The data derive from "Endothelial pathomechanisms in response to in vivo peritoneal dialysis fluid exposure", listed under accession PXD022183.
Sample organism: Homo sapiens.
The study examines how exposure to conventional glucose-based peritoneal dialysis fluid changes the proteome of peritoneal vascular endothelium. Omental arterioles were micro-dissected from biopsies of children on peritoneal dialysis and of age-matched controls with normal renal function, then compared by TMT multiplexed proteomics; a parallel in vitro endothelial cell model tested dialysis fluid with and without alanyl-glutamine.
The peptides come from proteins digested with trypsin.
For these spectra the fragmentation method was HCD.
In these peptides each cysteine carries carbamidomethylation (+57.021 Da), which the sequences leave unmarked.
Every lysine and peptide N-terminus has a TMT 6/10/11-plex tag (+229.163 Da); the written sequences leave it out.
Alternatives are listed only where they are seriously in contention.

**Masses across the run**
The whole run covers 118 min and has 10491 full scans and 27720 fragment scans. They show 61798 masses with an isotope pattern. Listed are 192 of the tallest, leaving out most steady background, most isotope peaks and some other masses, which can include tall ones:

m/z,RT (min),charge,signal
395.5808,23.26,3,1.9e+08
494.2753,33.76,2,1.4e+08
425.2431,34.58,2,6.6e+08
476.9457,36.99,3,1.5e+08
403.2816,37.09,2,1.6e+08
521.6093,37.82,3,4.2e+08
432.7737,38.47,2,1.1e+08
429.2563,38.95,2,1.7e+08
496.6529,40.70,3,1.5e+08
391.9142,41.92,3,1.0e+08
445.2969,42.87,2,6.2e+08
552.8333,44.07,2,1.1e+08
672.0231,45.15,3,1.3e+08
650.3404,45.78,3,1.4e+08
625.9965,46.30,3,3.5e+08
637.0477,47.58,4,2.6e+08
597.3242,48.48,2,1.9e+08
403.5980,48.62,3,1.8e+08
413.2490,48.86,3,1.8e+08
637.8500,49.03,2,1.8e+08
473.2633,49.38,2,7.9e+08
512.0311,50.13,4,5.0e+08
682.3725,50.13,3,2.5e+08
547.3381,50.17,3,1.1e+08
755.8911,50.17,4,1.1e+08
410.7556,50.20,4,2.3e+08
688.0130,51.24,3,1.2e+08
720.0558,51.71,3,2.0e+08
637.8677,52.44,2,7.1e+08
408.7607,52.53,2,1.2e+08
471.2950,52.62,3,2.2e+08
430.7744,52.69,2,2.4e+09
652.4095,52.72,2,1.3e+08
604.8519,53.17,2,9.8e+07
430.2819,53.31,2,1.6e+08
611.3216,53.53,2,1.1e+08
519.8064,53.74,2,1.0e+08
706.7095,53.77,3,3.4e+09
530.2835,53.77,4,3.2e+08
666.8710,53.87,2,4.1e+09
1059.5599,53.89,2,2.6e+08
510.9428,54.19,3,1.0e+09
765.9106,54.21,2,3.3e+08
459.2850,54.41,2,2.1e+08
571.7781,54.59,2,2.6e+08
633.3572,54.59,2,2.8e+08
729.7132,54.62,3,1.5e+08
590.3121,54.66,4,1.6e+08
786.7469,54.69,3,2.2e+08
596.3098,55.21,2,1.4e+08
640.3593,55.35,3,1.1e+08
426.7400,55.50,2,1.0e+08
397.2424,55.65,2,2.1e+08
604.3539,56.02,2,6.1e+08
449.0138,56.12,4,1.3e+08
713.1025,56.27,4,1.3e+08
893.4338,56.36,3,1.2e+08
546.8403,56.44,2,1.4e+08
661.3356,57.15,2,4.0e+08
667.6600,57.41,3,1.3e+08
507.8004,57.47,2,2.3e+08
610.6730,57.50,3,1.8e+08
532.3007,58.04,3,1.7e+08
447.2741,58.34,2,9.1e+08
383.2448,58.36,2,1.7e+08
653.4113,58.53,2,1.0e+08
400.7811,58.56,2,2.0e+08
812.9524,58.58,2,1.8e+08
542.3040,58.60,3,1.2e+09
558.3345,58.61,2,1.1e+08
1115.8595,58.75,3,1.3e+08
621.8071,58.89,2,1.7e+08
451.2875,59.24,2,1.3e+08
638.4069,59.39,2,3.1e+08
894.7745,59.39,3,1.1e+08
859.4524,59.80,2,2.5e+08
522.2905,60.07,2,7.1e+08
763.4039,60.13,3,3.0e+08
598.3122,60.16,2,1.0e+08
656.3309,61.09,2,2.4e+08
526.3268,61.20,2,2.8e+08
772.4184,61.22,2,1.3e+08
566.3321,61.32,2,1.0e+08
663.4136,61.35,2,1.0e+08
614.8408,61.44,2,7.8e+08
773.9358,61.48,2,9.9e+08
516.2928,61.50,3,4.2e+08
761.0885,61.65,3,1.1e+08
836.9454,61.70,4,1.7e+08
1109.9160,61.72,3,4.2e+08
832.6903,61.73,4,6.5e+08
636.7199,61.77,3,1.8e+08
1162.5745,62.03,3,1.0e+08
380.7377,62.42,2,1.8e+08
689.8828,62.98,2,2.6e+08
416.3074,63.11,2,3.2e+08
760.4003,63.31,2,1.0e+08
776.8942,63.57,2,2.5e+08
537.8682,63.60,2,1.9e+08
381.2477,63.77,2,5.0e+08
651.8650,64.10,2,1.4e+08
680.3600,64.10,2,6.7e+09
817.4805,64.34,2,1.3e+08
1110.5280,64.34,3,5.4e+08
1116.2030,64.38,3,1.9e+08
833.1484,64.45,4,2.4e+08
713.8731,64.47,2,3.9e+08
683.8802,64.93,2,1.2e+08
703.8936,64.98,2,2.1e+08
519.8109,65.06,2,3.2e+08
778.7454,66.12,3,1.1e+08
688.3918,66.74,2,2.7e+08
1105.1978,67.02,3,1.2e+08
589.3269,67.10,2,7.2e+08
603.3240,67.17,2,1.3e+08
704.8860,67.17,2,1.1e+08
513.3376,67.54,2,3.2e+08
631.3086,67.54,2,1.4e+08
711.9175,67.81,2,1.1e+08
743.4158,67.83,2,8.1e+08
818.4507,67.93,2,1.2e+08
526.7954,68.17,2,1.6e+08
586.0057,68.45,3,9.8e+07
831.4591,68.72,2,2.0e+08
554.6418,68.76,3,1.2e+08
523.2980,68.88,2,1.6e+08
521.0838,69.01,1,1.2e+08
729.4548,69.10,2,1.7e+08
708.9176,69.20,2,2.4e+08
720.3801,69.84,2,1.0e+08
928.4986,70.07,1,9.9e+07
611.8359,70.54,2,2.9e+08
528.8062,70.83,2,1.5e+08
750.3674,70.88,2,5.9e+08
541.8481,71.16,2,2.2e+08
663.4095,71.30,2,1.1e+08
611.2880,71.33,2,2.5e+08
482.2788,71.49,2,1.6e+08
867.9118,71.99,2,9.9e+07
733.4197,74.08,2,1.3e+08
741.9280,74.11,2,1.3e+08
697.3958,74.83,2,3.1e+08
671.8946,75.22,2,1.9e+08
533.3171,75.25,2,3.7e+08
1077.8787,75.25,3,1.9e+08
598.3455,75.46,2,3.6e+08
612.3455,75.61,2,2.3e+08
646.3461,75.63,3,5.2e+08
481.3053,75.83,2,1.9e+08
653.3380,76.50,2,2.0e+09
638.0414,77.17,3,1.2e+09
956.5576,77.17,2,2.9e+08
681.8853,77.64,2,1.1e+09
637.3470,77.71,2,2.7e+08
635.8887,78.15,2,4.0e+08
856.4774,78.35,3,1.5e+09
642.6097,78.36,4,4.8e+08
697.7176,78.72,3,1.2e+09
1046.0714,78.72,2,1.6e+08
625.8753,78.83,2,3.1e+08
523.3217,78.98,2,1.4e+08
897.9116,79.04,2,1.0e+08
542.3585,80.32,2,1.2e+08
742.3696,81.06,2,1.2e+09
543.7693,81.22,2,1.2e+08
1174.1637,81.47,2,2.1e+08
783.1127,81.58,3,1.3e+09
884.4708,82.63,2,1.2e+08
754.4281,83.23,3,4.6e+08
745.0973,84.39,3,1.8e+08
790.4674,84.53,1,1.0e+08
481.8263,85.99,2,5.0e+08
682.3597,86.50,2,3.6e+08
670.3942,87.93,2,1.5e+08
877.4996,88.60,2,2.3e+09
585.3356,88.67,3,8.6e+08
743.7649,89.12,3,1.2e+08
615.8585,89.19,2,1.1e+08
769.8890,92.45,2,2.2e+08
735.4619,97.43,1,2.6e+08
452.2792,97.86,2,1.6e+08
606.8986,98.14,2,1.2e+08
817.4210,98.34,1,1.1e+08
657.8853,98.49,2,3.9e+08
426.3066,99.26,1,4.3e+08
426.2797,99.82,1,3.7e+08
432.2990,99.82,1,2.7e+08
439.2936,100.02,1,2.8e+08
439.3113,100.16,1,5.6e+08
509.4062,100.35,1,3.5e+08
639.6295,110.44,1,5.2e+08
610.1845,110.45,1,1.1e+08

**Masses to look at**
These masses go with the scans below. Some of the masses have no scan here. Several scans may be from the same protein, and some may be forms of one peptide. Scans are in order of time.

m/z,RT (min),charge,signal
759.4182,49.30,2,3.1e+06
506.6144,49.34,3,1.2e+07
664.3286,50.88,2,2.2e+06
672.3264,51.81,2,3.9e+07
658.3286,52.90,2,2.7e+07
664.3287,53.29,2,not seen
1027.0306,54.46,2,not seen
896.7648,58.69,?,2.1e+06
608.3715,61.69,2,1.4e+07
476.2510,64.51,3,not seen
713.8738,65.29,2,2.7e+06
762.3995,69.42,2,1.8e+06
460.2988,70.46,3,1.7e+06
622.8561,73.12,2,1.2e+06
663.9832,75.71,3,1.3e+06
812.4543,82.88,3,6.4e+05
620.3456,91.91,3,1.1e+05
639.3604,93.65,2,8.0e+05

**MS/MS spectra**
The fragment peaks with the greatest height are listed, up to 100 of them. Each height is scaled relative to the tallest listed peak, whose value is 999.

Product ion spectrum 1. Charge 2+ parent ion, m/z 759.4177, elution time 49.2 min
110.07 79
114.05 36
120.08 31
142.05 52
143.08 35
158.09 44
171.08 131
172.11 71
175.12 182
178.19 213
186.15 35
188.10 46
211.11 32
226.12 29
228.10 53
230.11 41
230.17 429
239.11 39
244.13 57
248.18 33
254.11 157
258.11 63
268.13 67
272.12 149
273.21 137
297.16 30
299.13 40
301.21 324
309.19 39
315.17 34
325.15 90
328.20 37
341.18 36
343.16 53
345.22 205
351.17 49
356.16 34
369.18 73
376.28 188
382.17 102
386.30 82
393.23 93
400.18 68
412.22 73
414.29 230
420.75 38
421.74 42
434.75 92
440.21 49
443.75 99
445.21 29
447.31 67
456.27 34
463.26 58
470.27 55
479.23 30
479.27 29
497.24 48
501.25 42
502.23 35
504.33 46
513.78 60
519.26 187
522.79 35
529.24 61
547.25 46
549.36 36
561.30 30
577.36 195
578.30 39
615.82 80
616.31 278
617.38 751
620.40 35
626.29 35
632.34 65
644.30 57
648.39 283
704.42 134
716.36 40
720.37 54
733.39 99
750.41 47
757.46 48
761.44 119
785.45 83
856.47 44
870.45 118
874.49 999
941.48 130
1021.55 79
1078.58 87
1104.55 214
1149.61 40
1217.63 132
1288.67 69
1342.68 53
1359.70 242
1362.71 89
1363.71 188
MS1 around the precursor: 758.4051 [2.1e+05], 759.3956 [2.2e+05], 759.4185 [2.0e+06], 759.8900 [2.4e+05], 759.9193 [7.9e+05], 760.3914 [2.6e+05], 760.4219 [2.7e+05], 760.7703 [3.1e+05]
Proposed sequence: AIYAHTASEGLR, 99%
Protein: Collagen alpha-1(XIV) chain (COL14A1, Q05707)
Fragment ions: 110.07 = immonium H, 158.09 = y1-NH3, 175.12 = y1, 230.17 = whole tag, 273.21 = a1, 301.21 = b1, 328.20 = y3-NH3, 345.22 = y3, 386.30 = a2, 414.29 = b2, 434.75 = b6-H2O^2, 443.75 = b6^2, 470.27 = b7-H2O^2, 479.27 = b7^2, 513.78 = b8-H2O^2, 522.79 = b8^2, 549.36 = a3, 561.30 = y5, 577.36 = b3, 578.30 = b9-H2O^2, 615.82 = b10^2, 620.40 = a4, 632.34 = y6, 648.39 = b4, 716.36 = y7-NH3, 733.39 = y7, 750.41 = parent-H2O^2, 757.46 = a5, 785.45 = b5, 870.45 = y8, 941.48 = y9, 1104.55 = y10, 1217.63 = y11

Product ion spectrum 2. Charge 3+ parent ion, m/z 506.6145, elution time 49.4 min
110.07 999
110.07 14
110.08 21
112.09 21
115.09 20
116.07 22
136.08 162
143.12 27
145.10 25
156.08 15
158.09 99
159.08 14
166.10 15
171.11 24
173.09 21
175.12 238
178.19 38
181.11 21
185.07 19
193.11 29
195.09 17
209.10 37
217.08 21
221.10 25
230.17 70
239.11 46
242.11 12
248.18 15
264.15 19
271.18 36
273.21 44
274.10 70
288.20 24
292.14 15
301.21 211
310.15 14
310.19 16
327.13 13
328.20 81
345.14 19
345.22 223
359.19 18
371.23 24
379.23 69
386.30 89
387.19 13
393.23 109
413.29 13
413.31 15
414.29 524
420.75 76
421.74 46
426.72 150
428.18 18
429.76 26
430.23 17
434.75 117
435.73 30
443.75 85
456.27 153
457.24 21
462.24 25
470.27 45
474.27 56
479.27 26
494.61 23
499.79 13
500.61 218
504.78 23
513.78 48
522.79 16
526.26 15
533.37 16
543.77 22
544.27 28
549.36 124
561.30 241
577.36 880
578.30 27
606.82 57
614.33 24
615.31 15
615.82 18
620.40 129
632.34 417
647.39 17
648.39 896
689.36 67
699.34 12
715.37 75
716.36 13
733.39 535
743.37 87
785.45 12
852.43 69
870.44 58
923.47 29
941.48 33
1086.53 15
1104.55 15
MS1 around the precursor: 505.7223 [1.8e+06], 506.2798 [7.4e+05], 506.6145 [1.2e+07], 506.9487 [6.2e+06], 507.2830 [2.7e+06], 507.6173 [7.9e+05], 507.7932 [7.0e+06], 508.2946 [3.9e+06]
The same neutral mass as scan 1, at another charge and at about the same time. The peaks in common include scan 1's y1, y3, y5, y6, y7, y8, y9 and y10.
Proposed sequence: AIYAHTASEGLR, 99%
Protein: Collagen alpha-1(XIV) chain (COL14A1, Q05707)
Fragment ions: 110.07 = immonium H, 112.09 = immonium R-NH3, 136.08 = immonium Y, 143.12 = int(GL-CO), 145.10 = int(TA-CO), 158.09 = y1-NH3, 159.08 = int(AS), 171.11 = int(GL), 173.09 = int(TA), 175.12 = y1, 181.11 = int(AH-CO), 209.10 = int(AH), 217.08 = int(SE), 221.10 = int(HT-H2O), 230.17 = whole tag, 239.11 = int(HT), 271.18 = y2-NH3, 273.21 = a1, 274.10 = int(SEG), 288.20 = y2, 292.14 = int(AHT-H2O), 301.21 = b1, 310.15 = int(AHT), 328.20 = y3-NH3, 345.14 = int(ASEG), 345.22 = y3, 386.30 = a2, 387.19 = int(SEGL), 393.23 = b5^2, 414.29 = b2, 426.72 = y8-H2O^2, 434.75 = b6-H2O^2, 435.73 = y8^2, 443.75 = b6^2, 457.24 = y4-NH3, 462.24 = y9-H2O^2, 470.27 = b7-H2O^2, 474.27 = y4, 479.27 = b7^2, 500.61 = parent-H2O^3, 513.78 = b8-H2O^2, 522.79 = b8^2, 543.77 = y10-H2O^2, 544.27 = y5-NH3, 549.36 = a3, 561.30 = y5, 577.36 = b3, 578.30 = b9-H2O^2, 606.82 = b10-H2O^2, 614.33 = y6-H2O, 615.31 = y6-NH3, 615.82 = b10^2, 620.40 = a4, 632.34 = y6, 648.39 = b4, 715.37 = y7-H2O, 716.36 = y7-NH3, 733.39 = y7, 785.45 = b5, 852.43 = y8-H2O, 870.44 = y8, 923.47 = y9-H2O, 941.48 = y9, 1086.53 = y10-H2O, 1104.55 = y10

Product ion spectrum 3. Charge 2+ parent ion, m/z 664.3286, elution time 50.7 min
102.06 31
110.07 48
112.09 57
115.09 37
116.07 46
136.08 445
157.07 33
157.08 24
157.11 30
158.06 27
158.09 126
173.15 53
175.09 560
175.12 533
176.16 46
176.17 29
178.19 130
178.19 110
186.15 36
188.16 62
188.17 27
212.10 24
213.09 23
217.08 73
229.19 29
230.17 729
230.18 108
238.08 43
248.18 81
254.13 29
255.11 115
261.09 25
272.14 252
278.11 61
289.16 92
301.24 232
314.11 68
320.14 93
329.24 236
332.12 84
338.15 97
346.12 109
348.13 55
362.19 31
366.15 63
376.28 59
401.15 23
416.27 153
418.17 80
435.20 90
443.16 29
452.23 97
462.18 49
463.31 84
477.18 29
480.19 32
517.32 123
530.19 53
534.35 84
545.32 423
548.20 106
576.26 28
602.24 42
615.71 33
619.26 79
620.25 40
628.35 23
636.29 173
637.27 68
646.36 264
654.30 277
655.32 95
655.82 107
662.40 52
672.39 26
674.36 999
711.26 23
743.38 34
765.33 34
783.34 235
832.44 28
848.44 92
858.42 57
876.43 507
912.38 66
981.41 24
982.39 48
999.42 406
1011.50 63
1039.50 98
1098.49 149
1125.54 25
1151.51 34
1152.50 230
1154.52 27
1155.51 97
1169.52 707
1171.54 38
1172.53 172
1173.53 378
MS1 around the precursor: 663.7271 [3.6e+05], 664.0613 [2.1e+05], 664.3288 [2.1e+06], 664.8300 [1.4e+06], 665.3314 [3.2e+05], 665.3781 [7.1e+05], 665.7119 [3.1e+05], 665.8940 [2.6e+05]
Proposed sequence: VSEEW[+15.9949]YNR, 90%
Protein: Collagen alpha-1(XIV) chain (COL14A1, Q05707)
Fragment ions: 102.06 = immonium E, 112.09 = immonium R-NH3, 136.08 = immonium Y, 157.11 = y1-H2O, 158.09 = y1-NH3, 175.12 = y1, 217.08 = int(SE), 230.17 = whole tag, 272.14 = y2-NH3, 278.11 = int(YN), 289.16 = y2, 301.24 = a1, 314.11 = int(EW[+15.9949]-H2O), 329.24 = b1, 332.12 = int(EW[+15.9949]), 338.15 = int(W[+15.9949]Y-CO), 346.12 = int(SEE), 366.15 = int(W[+15.9949]Y), 416.27 = b2, 435.20 = y3-NH3, 452.23 = y3, 480.19 = int(W[+15.9949]YN), 517.32 = a3, 545.32 = b3, 548.20 = int(SEEW[+15.9949]), 636.29 = y4-H2O, 637.27 = y4-NH3, 646.36 = a4, 654.30 = y4, 655.32 = parent-H2O^2, 655.82 = parent-NH3^2, 674.36 = b4, 765.33 = y5-H2O, 783.34 = y5, 848.44 = a5, 858.42 = b5-H2O, 876.43 = b5, 912.38 = y6, 981.41 = y7-H2O, 982.39 = y7-NH3, 999.42 = y7, 1011.50 = a6, 1039.50 = b6

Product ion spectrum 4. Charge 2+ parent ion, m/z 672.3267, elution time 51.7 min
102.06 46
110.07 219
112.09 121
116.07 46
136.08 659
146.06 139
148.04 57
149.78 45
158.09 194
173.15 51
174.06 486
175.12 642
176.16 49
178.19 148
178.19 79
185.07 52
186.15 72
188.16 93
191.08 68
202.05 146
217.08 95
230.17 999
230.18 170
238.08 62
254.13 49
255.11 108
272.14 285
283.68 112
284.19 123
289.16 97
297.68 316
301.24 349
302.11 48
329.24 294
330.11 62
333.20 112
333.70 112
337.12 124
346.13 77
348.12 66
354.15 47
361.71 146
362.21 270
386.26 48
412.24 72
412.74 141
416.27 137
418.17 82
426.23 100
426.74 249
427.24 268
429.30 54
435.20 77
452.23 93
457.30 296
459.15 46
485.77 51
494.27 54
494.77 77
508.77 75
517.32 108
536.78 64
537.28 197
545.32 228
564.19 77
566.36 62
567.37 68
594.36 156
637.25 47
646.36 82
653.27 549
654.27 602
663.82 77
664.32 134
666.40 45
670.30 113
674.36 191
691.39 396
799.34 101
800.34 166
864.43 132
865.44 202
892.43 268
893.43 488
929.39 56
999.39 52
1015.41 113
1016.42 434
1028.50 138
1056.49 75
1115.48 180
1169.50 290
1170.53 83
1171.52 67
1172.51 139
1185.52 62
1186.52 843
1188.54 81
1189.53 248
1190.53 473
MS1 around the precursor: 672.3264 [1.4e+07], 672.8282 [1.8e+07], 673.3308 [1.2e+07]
Against scan 3, the neutral mass is about 16.00 Da heavier. Recurring here: that scan's b1, b2, b3, b4, y1, y2 and y3. Moved by the same mass: scan 3's b5 to 892.43, y4 to 670.30, y5 to 799.34, y7 to 1015.41.
Proposed sequence: VSEEW[+31.9898]YNR, 90%
Protein: Collagen alpha-1(XIV) chain (COL14A1, Q05707)
Fragment ions: 102.06 = immonium E, 112.09 = immonium R-NH3, 136.08 = immonium Y, 158.09 = y1-NH3, 175.12 = y1, 230.17 = whole tag, 272.14 = y2-NH3, 289.16 = y2, 301.24 = a1, 329.24 = b1, 346.13 = int(SEE), 416.27 = b2, 435.20 = y3-NH3, 452.23 = y3, 517.32 = a3, 545.32 = b3, 564.19 = int(SEEW[+31.9898]), 646.36 = a4, 653.27 = y4-NH3, 670.30 = y4, 674.36 = b4, 799.34 = y5, 864.43 = a5, 892.43 = b5, 1015.41 = y7

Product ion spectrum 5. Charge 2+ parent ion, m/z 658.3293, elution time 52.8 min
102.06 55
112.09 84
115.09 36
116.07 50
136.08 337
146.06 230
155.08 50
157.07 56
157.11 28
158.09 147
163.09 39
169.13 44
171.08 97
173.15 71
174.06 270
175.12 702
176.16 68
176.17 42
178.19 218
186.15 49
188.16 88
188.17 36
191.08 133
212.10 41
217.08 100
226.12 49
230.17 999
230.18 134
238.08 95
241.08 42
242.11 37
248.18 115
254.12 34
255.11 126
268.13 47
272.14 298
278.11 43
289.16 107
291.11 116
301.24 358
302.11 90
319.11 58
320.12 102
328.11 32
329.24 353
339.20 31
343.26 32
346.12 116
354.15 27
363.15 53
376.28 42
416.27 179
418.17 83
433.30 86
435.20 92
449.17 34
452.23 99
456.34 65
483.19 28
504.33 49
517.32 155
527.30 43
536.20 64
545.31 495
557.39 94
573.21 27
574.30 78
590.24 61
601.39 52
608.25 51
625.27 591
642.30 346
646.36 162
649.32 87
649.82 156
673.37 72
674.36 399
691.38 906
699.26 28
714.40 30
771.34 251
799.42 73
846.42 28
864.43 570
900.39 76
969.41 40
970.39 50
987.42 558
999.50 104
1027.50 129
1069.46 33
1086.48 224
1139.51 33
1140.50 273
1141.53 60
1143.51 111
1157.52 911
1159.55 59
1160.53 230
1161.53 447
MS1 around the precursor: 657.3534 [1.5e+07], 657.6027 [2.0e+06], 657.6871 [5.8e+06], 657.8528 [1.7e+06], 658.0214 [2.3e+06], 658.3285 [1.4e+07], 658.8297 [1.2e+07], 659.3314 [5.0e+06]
Against scan 3, this peptide measures about 12.00 Da lighter. Shared peaks include that scan's b1, b2, b3, b4, y1, y2 and y3. Shifted by that mass: that scan's b5 to 864.43, b6 to 1027.50, y4 to 642.30, y5 to 771.34, y6 to 900.39.
Proposed sequence: VSEEW[+3.9949]YNR, 90%
Protein: Collagen alpha-1(XIV) chain (COL14A1, Q05707)
Fragment ions: 102.06 = immonium E, 112.09 = immonium R-NH3, 136.08 = immonium Y, 157.11 = y1-H2O, 158.09 = y1-NH3, 175.12 = y1, 217.08 = int(SE), 230.17 = whole tag, 272.14 = y2-NH3, 278.11 = int(YN), 289.16 = y2, 301.24 = a1, 302.11 = int(EW[+3.9949]-H2O), 320.12 = int(EW[+3.9949]), 328.11 = int(SEE-H2O), 329.24 = b1, 346.12 = int(SEE), 354.15 = int(W[+3.9949]Y), 416.27 = b2, 435.20 = y3-NH3, 449.17 = int(EEW[+3.9949]), 452.23 = y3, 483.19 = int(EW[+3.9949]Y), 517.32 = a3, 527.30 = b3-H2O, 536.20 = int(SEEW[+3.9949]), 545.31 = b3, 625.27 = y4-NH3, 642.30 = y4, 646.36 = a4, 649.32 = parent-H2O^2, 649.82 = parent-NH3^2, 674.36 = b4, 771.34 = y5, 846.42 = b5-H2O, 864.43 = b5, 900.39 = y6, 969.41 = y7-H2O, 970.39 = y7-NH3, 987.42 = y7, 999.50 = a6, 1027.50 = b6, 1141.53 = b7

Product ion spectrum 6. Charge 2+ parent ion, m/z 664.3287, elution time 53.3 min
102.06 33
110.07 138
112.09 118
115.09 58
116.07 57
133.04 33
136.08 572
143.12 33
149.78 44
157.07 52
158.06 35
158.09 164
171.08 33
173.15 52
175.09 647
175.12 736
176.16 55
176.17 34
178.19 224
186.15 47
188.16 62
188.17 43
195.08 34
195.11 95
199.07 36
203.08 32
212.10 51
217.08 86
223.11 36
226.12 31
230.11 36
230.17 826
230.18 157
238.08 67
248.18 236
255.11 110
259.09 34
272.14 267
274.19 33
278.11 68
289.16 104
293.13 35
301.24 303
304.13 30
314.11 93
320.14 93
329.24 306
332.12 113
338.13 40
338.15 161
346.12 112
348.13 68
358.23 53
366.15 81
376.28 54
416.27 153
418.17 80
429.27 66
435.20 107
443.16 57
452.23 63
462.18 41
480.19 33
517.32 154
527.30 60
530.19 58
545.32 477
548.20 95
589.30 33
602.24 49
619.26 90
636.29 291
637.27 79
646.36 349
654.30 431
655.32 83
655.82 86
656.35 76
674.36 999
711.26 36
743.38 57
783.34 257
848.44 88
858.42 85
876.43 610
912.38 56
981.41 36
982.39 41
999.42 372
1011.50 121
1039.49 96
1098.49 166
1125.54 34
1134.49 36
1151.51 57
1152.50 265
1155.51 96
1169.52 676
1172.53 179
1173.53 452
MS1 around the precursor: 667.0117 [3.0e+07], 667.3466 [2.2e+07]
Same precursor as scan 3, but 3 min later. The peaks in common include scan 3's b6, y1, y2, y3, y4, y5, y6 and y7.
Proposed sequence: VSEEW[+15.9949]YNR, 90%
Protein: Collagen alpha-1(XIV) chain (COL14A1, Q05707)
Fragment ions: 102.06 = immonium E, 112.09 = immonium R-NH3, 136.08 = immonium Y, 158.09 = y1-NH3, 175.12 = y1, 199.07 = int(SE-H2O), 217.08 = int(SE), 230.17 = whole tag, 259.09 = int(EE), 272.14 = y2-NH3, 278.11 = int(YN), 289.16 = y2, 301.24 = a1, 304.13 = int(EW[+15.9949]-CO), 314.11 = int(EW[+15.9949]-H2O), 329.24 = b1, 332.12 = int(EW[+15.9949]), 338.15 = int(W[+15.9949]Y-CO), 346.12 = int(SEE), 366.15 = int(W[+15.9949]Y), 416.27 = b2, 435.20 = y3-NH3, 452.23 = y3, 480.19 = int(W[+15.9949]YN), 517.32 = a3, 527.30 = b3-H2O, 545.32 = b3, 548.20 = int(SEEW[+15.9949]), 636.29 = y4-H2O, 637.27 = y4-NH3, 646.36 = a4, 654.30 = y4, 655.32 = parent-H2O^2, 655.82 = parent-NH3^2, 656.35 = b4-H2O, 674.36 = b4, 783.34 = y5, 848.44 = a5, 858.42 = b5-H2O, 876.43 = b5, 912.38 = y6, 981.41 = y7-H2O, 982.39 = y7-NH3, 999.42 = y7, 1011.50 = a6, 1039.49 = b6

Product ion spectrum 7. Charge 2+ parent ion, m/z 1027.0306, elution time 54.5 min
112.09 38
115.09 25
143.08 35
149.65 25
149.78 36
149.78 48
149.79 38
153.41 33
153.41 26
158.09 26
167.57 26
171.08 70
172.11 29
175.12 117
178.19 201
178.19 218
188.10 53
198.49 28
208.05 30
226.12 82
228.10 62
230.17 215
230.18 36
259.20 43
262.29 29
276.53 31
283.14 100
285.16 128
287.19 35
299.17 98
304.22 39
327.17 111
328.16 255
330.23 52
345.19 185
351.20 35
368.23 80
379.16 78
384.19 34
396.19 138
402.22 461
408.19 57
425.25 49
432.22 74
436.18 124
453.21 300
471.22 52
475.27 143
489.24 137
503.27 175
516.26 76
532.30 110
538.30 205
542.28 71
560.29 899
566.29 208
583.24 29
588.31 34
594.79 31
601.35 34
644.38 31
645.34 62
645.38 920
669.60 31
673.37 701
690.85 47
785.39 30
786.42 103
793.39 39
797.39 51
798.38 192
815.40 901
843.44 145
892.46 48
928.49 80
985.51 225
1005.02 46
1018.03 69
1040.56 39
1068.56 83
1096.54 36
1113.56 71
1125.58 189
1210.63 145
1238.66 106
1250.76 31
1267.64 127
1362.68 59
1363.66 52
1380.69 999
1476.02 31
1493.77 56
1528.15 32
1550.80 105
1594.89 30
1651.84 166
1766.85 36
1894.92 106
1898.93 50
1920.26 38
Proposed sequence: GDTGLP[+15.9949]GPQGIP[+15.9949]GGVGSP[+15.9949]GR, 75%
Protein: Collagen alpha-1(XIV) chain (COL14A1, Q05707), if the peptide is right
Fragment ions: 112.09 = immonium R-NH3, 143.08 = int(P[+15.9949]G-CO), 158.09 = y1-NH3, 171.08 = int(P[+15.9949]G), 175.12 = y1, 226.12 = int(PQ), 228.10 = int(P[+15.9949]GG), 230.17 = whole tag, 259.20 = a1, 283.14 = int(GPQ), 287.19 = b1, 299.17 = int(QGI), 327.17 = int(P[+15.9949]GGV), 328.16 = y3-NH3, 345.19 = y3, 384.19 = int(P[+15.9949]GGVG), 396.19 = int(P[+15.9949]GPQ), 402.22 = b2, 432.22 = y4, 453.21 = int(P[+15.9949]GPQG), 471.22 = int(P[+15.9949]GGVGS), 475.27 = a3, 489.24 = y5, 503.27 = b3, 532.30 = a4, 542.28 = b4-H2O, 560.29 = b4, 566.29 = int(P[+15.9949]GPQGI), 588.31 = y6, 645.34 = y7, 645.38 = a5, 673.37 = b5, 690.85 = y15^2, 786.42 = b6, 797.39 = y9-H2O, 798.38 = y9-NH3, 815.40 = y9, 843.44 = b7, 928.49 = y10, 985.51 = y11, 1018.03 = parent-H2O^2, 1040.56 = a9, 1068.56 = b9, 1096.54 = y12-NH3, 1113.56 = y12, 1125.58 = b10, 1210.63 = y13, 1238.66 = b11, 1267.64 = y14, 1362.68 = y15-H2O, 1363.66 = y15-NH3, 1380.69 = y15, 1493.77 = y16, 1550.80 = y17, 1651.84 = y18

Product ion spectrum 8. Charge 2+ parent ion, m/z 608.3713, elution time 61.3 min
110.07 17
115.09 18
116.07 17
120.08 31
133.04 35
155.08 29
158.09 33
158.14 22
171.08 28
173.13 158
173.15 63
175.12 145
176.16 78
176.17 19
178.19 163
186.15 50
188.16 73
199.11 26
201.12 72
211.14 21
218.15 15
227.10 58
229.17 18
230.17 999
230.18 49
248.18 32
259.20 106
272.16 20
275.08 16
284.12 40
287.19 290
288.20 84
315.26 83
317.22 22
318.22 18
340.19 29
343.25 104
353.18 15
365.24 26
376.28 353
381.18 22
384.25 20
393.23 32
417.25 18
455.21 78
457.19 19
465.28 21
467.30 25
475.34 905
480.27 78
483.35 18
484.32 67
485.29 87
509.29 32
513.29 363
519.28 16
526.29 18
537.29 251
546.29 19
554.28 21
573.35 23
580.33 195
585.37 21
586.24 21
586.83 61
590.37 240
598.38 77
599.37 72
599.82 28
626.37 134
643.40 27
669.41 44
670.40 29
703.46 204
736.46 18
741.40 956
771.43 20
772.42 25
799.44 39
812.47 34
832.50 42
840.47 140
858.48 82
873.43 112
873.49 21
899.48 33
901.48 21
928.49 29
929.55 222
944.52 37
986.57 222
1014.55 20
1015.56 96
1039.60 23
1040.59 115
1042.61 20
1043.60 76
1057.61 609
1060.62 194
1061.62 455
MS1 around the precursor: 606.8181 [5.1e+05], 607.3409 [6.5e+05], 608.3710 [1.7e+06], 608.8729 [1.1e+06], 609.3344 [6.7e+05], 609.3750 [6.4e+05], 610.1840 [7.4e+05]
Proposed sequence: GPEIDVK, 50%; or GPELDVK, 50%
The sequence fits with Ile and with Leu.
Protein: Neuroblast differentiation-associated protein AHNAK (AHNAK, Q09666)
Fragment ions for the leading candidate: 199.11 = int(PE-CO), 227.10 = int(PE), 230.17 = whole tag, 259.20 = a1, 287.19 = b1, 340.19 = int(PEI), 376.28 = y1, 384.25 = b2, 455.21 = int(PEID), 465.28 = y6^2, 475.34 = y2, 485.29 = a3, 513.29 = b3, 554.28 = int(PEIDV), 573.35 = y3-NH3, 590.37 = y3, 598.38 = a4, 599.37 = parent-H2O^2, 626.37 = b4, 703.46 = y4, 741.40 = b5, 812.47 = a6, 832.50 = y5, 840.47 = b6, 929.55 = y6

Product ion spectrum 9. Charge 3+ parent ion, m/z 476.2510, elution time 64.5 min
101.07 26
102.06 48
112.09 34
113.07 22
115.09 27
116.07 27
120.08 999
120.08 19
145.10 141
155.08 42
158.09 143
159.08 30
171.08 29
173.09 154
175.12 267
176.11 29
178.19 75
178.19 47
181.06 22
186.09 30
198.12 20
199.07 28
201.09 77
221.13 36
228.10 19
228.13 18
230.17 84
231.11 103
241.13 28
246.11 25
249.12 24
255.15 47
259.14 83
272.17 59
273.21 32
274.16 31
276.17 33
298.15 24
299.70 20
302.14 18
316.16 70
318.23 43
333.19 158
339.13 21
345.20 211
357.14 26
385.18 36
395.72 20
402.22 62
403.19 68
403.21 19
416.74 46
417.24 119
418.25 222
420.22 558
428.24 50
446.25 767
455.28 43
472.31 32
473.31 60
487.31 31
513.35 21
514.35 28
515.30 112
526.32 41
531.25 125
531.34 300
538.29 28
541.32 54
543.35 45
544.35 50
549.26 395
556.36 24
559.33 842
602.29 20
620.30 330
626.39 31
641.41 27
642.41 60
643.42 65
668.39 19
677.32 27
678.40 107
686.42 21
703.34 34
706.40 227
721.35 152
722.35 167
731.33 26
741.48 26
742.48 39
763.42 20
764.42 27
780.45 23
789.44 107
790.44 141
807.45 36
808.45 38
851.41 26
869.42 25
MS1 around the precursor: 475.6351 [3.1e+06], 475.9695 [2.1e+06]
Proposed sequence: DTLFTAESGTR, 99%
Protein: Collagen alpha-1(XIV) chain (COL14A1, Q05707)
Fragment ions: 102.06 = immonium E, 112.09 = immonium R-NH3, 120.08 = immonium F, 145.10 = int(TA-CO), 155.08 = int(TA-H2O), 158.09 = y1-NH3, 159.08 = int(GT), 173.09 = int(TA), 175.12 = y1, 201.09 = int(AE), 221.13 = int(FT-CO), 228.10 = int(SGT-H2O), 230.17 = whole tag, 231.11 = int(FT-H2O), 246.11 = int(SGT), 249.12 = int(FT), 259.14 = y2-NH3, 276.17 = y2, 302.14 = int(TAE), 316.16 = y3-NH3, 333.19 = y3, 345.20 = b1, 403.19 = y4-NH3, 418.25 = a2, 420.22 = y4, 428.24 = b2-H2O, 446.25 = b2, 531.25 = y5-H2O, 531.34 = a3, 541.32 = b3-H2O, 549.26 = y5, 559.33 = b3, 602.29 = y6-H2O, 620.30 = y6, 678.40 = a4, 703.34 = y7-H2O, 706.40 = b4, 721.35 = y7, 789.44 = b5-H2O, 807.45 = b5

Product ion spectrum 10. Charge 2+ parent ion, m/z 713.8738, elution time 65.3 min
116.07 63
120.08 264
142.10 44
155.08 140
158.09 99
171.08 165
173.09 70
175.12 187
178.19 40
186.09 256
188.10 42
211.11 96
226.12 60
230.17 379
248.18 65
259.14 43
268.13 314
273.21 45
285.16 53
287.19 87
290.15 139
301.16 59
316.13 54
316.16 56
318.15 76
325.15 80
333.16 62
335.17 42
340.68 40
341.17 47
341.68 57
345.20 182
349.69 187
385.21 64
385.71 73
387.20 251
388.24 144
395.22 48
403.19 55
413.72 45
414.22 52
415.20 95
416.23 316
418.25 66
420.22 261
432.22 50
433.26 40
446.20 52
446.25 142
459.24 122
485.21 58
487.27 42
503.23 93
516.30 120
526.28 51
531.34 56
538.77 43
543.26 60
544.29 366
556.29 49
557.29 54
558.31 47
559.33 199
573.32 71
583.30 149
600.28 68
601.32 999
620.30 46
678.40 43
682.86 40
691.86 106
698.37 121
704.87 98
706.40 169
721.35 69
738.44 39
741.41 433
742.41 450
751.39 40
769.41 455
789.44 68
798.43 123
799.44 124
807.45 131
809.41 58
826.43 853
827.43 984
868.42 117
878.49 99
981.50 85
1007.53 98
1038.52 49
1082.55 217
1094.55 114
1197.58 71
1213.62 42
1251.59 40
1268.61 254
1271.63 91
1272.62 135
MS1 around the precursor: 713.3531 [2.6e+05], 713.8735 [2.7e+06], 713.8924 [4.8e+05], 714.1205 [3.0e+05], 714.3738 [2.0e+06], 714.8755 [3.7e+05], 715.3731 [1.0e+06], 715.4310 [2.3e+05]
Same neutral mass as scan 9, at another charge. The peaks in common include that scan's b2, b3, b4, b5, y1, y4, y6 and y7.
Proposed sequence: DTLFTAESGTR, 99%
Protein: Collagen alpha-1(XIV) chain (COL14A1, Q05707)
Fragment ions: 120.08 = immonium F, 158.09 = y1-NH3, 175.12 = y1, 230.17 = whole tag, 259.14 = y2-NH3, 316.16 = y3-NH3, 345.20 = b1, 403.19 = y4-NH3, 418.25 = a2, 420.22 = y4, 446.25 = b2, 531.34 = a3, 559.33 = b3, 620.30 = y6, 678.40 = a4, 704.87 = parent-H2O^2, 706.40 = b4, 721.35 = y7, 789.44 = b5-H2O, 807.45 = b5, 868.42 = y8, 878.49 = b6, 981.50 = y9, 1007.53 = b7, 1082.55 = y10, 1094.55 = b8

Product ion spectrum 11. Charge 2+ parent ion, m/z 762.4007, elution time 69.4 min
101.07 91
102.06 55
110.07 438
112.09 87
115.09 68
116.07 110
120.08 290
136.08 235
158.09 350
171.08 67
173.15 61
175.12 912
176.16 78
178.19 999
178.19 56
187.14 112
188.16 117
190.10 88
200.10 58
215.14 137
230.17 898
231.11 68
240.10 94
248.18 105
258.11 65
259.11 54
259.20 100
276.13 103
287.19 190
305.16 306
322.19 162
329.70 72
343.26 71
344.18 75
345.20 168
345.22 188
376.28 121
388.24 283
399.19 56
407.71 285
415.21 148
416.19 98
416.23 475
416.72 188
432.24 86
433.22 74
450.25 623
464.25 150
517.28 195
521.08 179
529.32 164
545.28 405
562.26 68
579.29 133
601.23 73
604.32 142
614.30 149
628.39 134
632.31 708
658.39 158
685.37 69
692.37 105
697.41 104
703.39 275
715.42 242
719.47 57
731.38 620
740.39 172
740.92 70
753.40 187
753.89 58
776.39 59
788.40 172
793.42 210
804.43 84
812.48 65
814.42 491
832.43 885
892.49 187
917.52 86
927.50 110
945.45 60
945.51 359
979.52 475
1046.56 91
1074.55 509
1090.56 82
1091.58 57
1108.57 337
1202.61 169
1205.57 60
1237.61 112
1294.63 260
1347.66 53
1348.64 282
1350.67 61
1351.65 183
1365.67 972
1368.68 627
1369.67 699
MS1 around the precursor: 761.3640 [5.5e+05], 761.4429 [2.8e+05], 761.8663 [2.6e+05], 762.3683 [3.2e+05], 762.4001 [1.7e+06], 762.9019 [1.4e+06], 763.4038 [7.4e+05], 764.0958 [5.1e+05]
Proposed sequence: GEESVTLEQFR, 99%
Protein: Zinc finger ZZ-type and EF-hand domain-containing protein 1 (ZZEF1, O43149)
Fragment ions: 101.07 = immonium Q, 102.06 = immonium E, 112.09 = immonium R-NH3, 120.08 = immonium F, 158.09 = y1-NH3, 175.12 = y1, 187.14 = int(TL-CO), 215.14 = int(TL), 230.17 = whole tag, 240.10 = int(EQ-H2O), 258.11 = int(EQ), 259.20 = a1, 276.13 = int(QF), 287.19 = b1, 305.16 = y2-NH3, 322.19 = y2, 344.18 = int(TLE), 388.24 = a2, 416.23 = b2, 432.24 = y3-H2O, 433.22 = y3-NH3, 450.25 = y3, 517.28 = a3, 545.28 = b3, 562.26 = y4-NH3, 579.29 = y4, 604.32 = a4, 614.30 = b4-H2O, 632.31 = b4, 692.37 = y5, 703.39 = a5, 731.38 = b5, 753.40 = parent-H2O^2, 753.89 = parent-NH3^2, 776.39 = y6-NH3, 793.42 = y6, 804.43 = a6, 814.42 = b6-H2O, 832.43 = b6, 892.49 = y7, 917.52 = a7, 927.50 = b7-H2O, 945.51 = b7, 979.52 = y8, 1046.56 = a8, 1074.55 = b8, 1090.56 = y9-H2O, 1108.57 = y9, 1202.61 = b9, 1237.61 = y10

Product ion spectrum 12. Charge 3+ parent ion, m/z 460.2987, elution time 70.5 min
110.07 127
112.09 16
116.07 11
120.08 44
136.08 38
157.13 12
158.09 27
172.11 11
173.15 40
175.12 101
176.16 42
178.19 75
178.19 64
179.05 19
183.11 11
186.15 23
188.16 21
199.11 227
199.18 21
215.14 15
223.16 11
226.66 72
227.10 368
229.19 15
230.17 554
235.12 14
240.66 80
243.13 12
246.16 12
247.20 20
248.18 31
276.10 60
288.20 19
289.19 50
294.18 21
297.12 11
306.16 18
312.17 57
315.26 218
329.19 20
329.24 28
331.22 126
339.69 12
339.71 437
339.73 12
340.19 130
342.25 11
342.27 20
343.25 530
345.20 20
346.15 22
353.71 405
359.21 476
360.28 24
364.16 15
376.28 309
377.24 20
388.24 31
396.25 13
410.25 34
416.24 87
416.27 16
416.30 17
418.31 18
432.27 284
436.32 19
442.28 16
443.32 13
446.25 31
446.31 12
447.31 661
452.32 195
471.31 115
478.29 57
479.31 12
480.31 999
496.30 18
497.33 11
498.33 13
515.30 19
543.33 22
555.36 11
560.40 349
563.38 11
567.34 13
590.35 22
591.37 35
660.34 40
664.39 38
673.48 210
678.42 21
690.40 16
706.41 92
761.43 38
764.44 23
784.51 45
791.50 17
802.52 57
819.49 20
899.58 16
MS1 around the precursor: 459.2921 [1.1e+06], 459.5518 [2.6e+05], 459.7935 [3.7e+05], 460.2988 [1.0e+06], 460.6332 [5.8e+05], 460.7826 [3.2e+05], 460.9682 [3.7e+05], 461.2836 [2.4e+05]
Proposed sequence: IHPELLAK, 99%
Protein: Core histone macro-H2A.1 (MACROH2A1, O75367) (or a close relative)
Fragment ions: 110.07 = immonium H, 199.11 = int(PE-CO), 215.14 = int(EL-CO), 227.10 = int(PE), 230.17 = whole tag, 235.12 = int(HP), 240.66 = b2^2, 243.13 = int(EL), 289.19 = b3^2, 315.26 = a1, 340.19 = int(PEL), 343.25 = b1, 346.15 = int(HPE-H2O), 353.71 = b4^2, 364.16 = int(HPE), 376.28 = y1, 410.25 = b5^2, 447.31 = y2, 452.32 = a2, 480.31 = b2, 560.40 = y3, 673.48 = y4, 678.42 = a4, 706.41 = b4, 784.51 = y5-H2O, 791.50 = a5, 802.52 = y5, 819.49 = b5, 899.58 = y6

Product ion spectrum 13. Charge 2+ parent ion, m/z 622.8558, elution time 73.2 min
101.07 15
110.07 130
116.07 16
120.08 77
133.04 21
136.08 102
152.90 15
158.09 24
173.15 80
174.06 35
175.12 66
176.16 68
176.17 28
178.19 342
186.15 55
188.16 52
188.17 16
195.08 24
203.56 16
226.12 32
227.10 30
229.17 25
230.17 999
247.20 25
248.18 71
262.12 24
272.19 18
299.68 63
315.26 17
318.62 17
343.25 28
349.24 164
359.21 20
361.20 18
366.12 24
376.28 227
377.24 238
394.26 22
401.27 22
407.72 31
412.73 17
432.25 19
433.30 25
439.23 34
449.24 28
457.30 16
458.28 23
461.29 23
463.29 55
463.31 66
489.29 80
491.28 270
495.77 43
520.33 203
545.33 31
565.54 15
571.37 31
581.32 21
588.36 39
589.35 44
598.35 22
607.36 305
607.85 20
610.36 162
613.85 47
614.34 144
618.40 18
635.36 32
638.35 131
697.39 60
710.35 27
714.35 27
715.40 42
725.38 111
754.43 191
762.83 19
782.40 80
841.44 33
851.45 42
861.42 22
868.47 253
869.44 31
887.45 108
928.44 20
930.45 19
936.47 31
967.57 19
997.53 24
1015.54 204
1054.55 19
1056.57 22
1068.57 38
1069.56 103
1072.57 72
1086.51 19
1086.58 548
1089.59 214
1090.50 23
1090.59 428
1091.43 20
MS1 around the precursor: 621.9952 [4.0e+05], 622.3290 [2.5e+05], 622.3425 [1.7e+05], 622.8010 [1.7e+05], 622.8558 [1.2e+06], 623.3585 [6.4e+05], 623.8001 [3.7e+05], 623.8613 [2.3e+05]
Proposed sequence: FNFSGSK, 99%
Protein: Neuroblast differentiation-associated protein AHNAK (AHNAK, Q09666)
Fragment ions: 120.08 = immonium F, 230.17 = whole tag, 349.24 = a1, 376.28 = y1, 377.24 = b1, 463.29 = a2, 463.31 = y2, 491.28 = b2, 520.33 = y3, 589.35 = y4-H2O, 607.36 = y4, 610.36 = a3, 613.85 = parent-H2O^2, 614.34 = parent-NH3^2, 638.35 = b3, 697.39 = a4, 725.38 = b4, 754.43 = y5, 782.40 = b5, 841.44 = a6, 851.45 = y6-NH3, 868.47 = y6, 869.44 = b6

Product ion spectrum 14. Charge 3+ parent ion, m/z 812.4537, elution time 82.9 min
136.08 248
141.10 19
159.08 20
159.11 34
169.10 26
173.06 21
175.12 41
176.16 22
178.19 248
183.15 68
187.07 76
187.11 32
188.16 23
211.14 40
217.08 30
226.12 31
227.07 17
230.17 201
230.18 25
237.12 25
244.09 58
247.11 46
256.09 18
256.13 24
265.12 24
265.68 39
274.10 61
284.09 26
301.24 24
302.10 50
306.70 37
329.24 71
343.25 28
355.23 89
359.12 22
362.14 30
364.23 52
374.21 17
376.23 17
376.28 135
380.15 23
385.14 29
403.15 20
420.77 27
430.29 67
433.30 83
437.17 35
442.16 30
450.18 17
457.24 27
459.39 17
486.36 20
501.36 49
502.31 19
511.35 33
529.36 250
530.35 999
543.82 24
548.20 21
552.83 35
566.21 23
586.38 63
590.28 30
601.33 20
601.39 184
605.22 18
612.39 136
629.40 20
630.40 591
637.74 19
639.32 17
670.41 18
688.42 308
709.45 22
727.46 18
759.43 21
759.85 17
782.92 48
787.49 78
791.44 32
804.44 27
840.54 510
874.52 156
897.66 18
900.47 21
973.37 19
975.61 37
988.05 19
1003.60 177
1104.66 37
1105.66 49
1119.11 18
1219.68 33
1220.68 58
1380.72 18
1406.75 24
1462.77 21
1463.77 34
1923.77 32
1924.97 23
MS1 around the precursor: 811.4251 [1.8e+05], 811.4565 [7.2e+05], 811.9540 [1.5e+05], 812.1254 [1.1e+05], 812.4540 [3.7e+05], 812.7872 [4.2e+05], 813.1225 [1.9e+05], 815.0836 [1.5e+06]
Proposed sequence: VTVTPIYTDGEGVSVSAPGK, 99%
Protein: Collagen alpha-1(XIV) chain (COL14A1, Q05707)
Fragment ions: 136.08 = immonium Y, 141.10 = int(AP-CO), 159.08 = int(SA), 159.11 = int(VS-CO), 169.10 = int(AP), 173.06 = int(DG), 183.15 = int(PI-CO), 187.07 = int(GE), 187.11 = int(VS), 211.14 = int(PI), 217.08 = int(TD), 226.12 = int(APG), 230.17 = whole tag, 237.12 = int(YT-CO), 244.09 = int(GEG), 247.11 = int(YT-H2O), 256.09 = int(TDG-H2O), 256.13 = int(SAP), 265.12 = int(YT), 265.68 = y3^2, 274.10 = int(TDG), 284.09 = int(DGE-H2O), 301.24 = a1, 302.10 = int(DGE), 329.24 = b1, 359.12 = int(DGEG), 362.14 = int(YTD-H2O), 374.21 = int(PIY), 376.28 = y1, 380.15 = int(YTD), 403.15 = int(TDGE), 430.29 = b2, 433.30 = y2, 437.17 = int(YTDG), 501.36 = a3, 511.35 = b3-H2O, 529.36 = b3, 530.35 = y3, 590.28 = int(PIYTD), 601.39 = y4, 612.39 = b4-H2O, 630.40 = b4, 670.41 = y5-H2O, 688.42 = y5, 709.45 = b5-H2O, 727.46 = b5, 787.49 = y6, 840.54 = b6, 874.52 = y7, 975.61 = a7, 1003.60 = b7, 1104.66 = b8, 1105.66 = b8 isotope, 1219.68 = b9, 1462.77 = b12, 1463.77 = b12 isotope

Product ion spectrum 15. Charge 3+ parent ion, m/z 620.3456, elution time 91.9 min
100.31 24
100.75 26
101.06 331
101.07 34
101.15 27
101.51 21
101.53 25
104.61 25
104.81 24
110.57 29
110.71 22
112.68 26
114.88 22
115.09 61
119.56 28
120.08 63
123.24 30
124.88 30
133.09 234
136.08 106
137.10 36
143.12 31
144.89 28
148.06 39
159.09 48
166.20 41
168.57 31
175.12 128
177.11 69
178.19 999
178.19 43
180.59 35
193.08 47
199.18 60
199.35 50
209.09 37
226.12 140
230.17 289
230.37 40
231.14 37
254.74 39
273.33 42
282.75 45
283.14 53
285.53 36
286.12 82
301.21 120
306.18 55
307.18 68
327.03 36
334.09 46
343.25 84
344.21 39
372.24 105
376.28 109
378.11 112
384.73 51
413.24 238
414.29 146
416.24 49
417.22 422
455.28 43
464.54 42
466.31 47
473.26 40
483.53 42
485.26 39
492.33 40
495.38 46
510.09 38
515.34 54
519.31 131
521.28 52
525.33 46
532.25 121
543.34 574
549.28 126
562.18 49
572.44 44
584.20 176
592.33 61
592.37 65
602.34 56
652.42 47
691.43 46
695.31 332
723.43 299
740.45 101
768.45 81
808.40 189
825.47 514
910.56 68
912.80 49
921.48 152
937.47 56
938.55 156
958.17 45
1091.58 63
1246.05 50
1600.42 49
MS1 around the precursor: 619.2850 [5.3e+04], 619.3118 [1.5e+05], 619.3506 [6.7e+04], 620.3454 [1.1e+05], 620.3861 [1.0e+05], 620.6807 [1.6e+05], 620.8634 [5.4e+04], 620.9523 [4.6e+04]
Proposed sequence: ALEPQGLLLYN[+0.9840]GNAR, 99%
Protein: Agrin (AGRN, O00468)
Fragment ions: 101.07 = immonium Q, 136.08 = immonium Y, 175.12 = y1, 230.17 = whole tag, 283.14 = int(PQG), 301.21 = b1, 414.29 = b2, 417.22 = y4, 515.34 = a3, 525.33 = b3-H2O, 532.25 = y5, 543.34 = b3, 695.31 = y6, 740.45 = a5, 768.45 = b5, 808.40 = y7, 825.47 = b6, 910.56 = a7, 921.48 = y8, 938.55 = b7, 1091.58 = y10

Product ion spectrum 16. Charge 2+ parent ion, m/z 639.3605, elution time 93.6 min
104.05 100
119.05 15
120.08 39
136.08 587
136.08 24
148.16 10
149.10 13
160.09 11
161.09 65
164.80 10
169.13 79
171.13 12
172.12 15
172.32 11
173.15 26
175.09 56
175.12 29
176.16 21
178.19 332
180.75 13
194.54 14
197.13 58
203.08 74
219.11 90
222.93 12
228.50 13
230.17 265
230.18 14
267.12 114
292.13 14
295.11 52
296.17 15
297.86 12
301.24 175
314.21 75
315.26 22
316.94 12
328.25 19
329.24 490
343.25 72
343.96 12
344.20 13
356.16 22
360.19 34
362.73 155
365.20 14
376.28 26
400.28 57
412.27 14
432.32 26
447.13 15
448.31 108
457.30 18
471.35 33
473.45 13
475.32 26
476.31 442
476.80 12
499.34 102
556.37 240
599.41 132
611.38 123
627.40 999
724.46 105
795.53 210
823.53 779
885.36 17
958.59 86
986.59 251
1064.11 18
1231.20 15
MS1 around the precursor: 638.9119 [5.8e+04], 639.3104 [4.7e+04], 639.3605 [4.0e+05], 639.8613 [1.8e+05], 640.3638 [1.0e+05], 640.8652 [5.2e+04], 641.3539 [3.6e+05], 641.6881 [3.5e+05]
Proposed sequence: IGVGAPVYMAA, 99%
Protein: Core histone macro-H2A.1 (MACROH2A1, O75367)
Fragment ions: 104.05 = immonium M, 136.08 = immonium Y, 161.09 = y2, 169.13 = int(PV-CO), 175.09 = int(MA-CO), 197.13 = int(PV), 203.08 = int(MA), 230.17 = whole tag, 267.12 = int(YM-CO), 292.13 = y3, 295.11 = int(YM), 315.26 = a1, 343.25 = b1, 360.19 = int(PVY), 400.28 = b2, 471.35 = a3, 499.34 = b3, 556.37 = b4, 599.41 = a5, 627.40 = b5, 724.46 = b6, 795.53 = a7, 823.53 = b7, 958.59 = a8, 986.59 = b8

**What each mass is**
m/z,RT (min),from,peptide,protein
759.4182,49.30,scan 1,AIYAHTASEGLR,COL14A1
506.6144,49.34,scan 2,AIYAHTASEGLR,COL14A1
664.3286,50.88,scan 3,VSEEW[+15.9949]YNR,COL14A1
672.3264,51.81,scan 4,VSEEW[+31.9898]YNR,COL14A1
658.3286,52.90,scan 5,VSEEW[+3.9949]YNR,COL14A1
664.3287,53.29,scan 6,VSEEW[+15.9949]YNR,COL14A1
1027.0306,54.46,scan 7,GDTGLP[+15.9949]GPQGIP[+15.9949]GGVGSP[+15.9949]GR (uncertain),"COL14A1, if the peptide is right"
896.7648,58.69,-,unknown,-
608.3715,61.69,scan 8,GPEIDVK (I or L uncertain),AHNAK
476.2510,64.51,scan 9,DTLFTAESGTR,COL14A1
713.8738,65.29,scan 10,DTLFTAESGTR,COL14A1
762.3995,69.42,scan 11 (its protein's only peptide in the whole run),GEESVTLEQFR,ZZEF1 (rests on one peptide)
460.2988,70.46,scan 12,IHPELLAK,MACROH2A1 (or a close relative)
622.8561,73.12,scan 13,FNFSGSK,AHNAK
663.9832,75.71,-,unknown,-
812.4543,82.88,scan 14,VTVTPIYTDGEGVSVSAPGK,COL14A1
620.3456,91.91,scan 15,ALEPQGLLLYN[+0.9840]GNAR,AGRN
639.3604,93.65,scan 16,IGVGAPVYMAA,MACROH2A1

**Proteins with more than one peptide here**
- Scans 1, 2, 3, 4, 5, 6, 9, 10 and 14: 4 peptides of Collagen alpha-1(XIV) chain (COL14A1, Q05707). These scans cover residues 424-435, 806-825, 837-844 and 1121-1131 of its 1796 residues. Scan 7 may belong here too.
- Scans 8 and 13: 2 peptides of Neuroblast differentiation-associated protein AHNAK (AHNAK, Q09666). These scans cover residues 1610-1616 and 3357-3363 of its 5890 residues.
- Scans 12 and 16: 2 peptides of Core histone macro-H2A.1 (MACROH2A1, O75367). These scans cover residues 41-51 and 109-116 of its 369 residues. 1 of the peptides could also come from a close relative.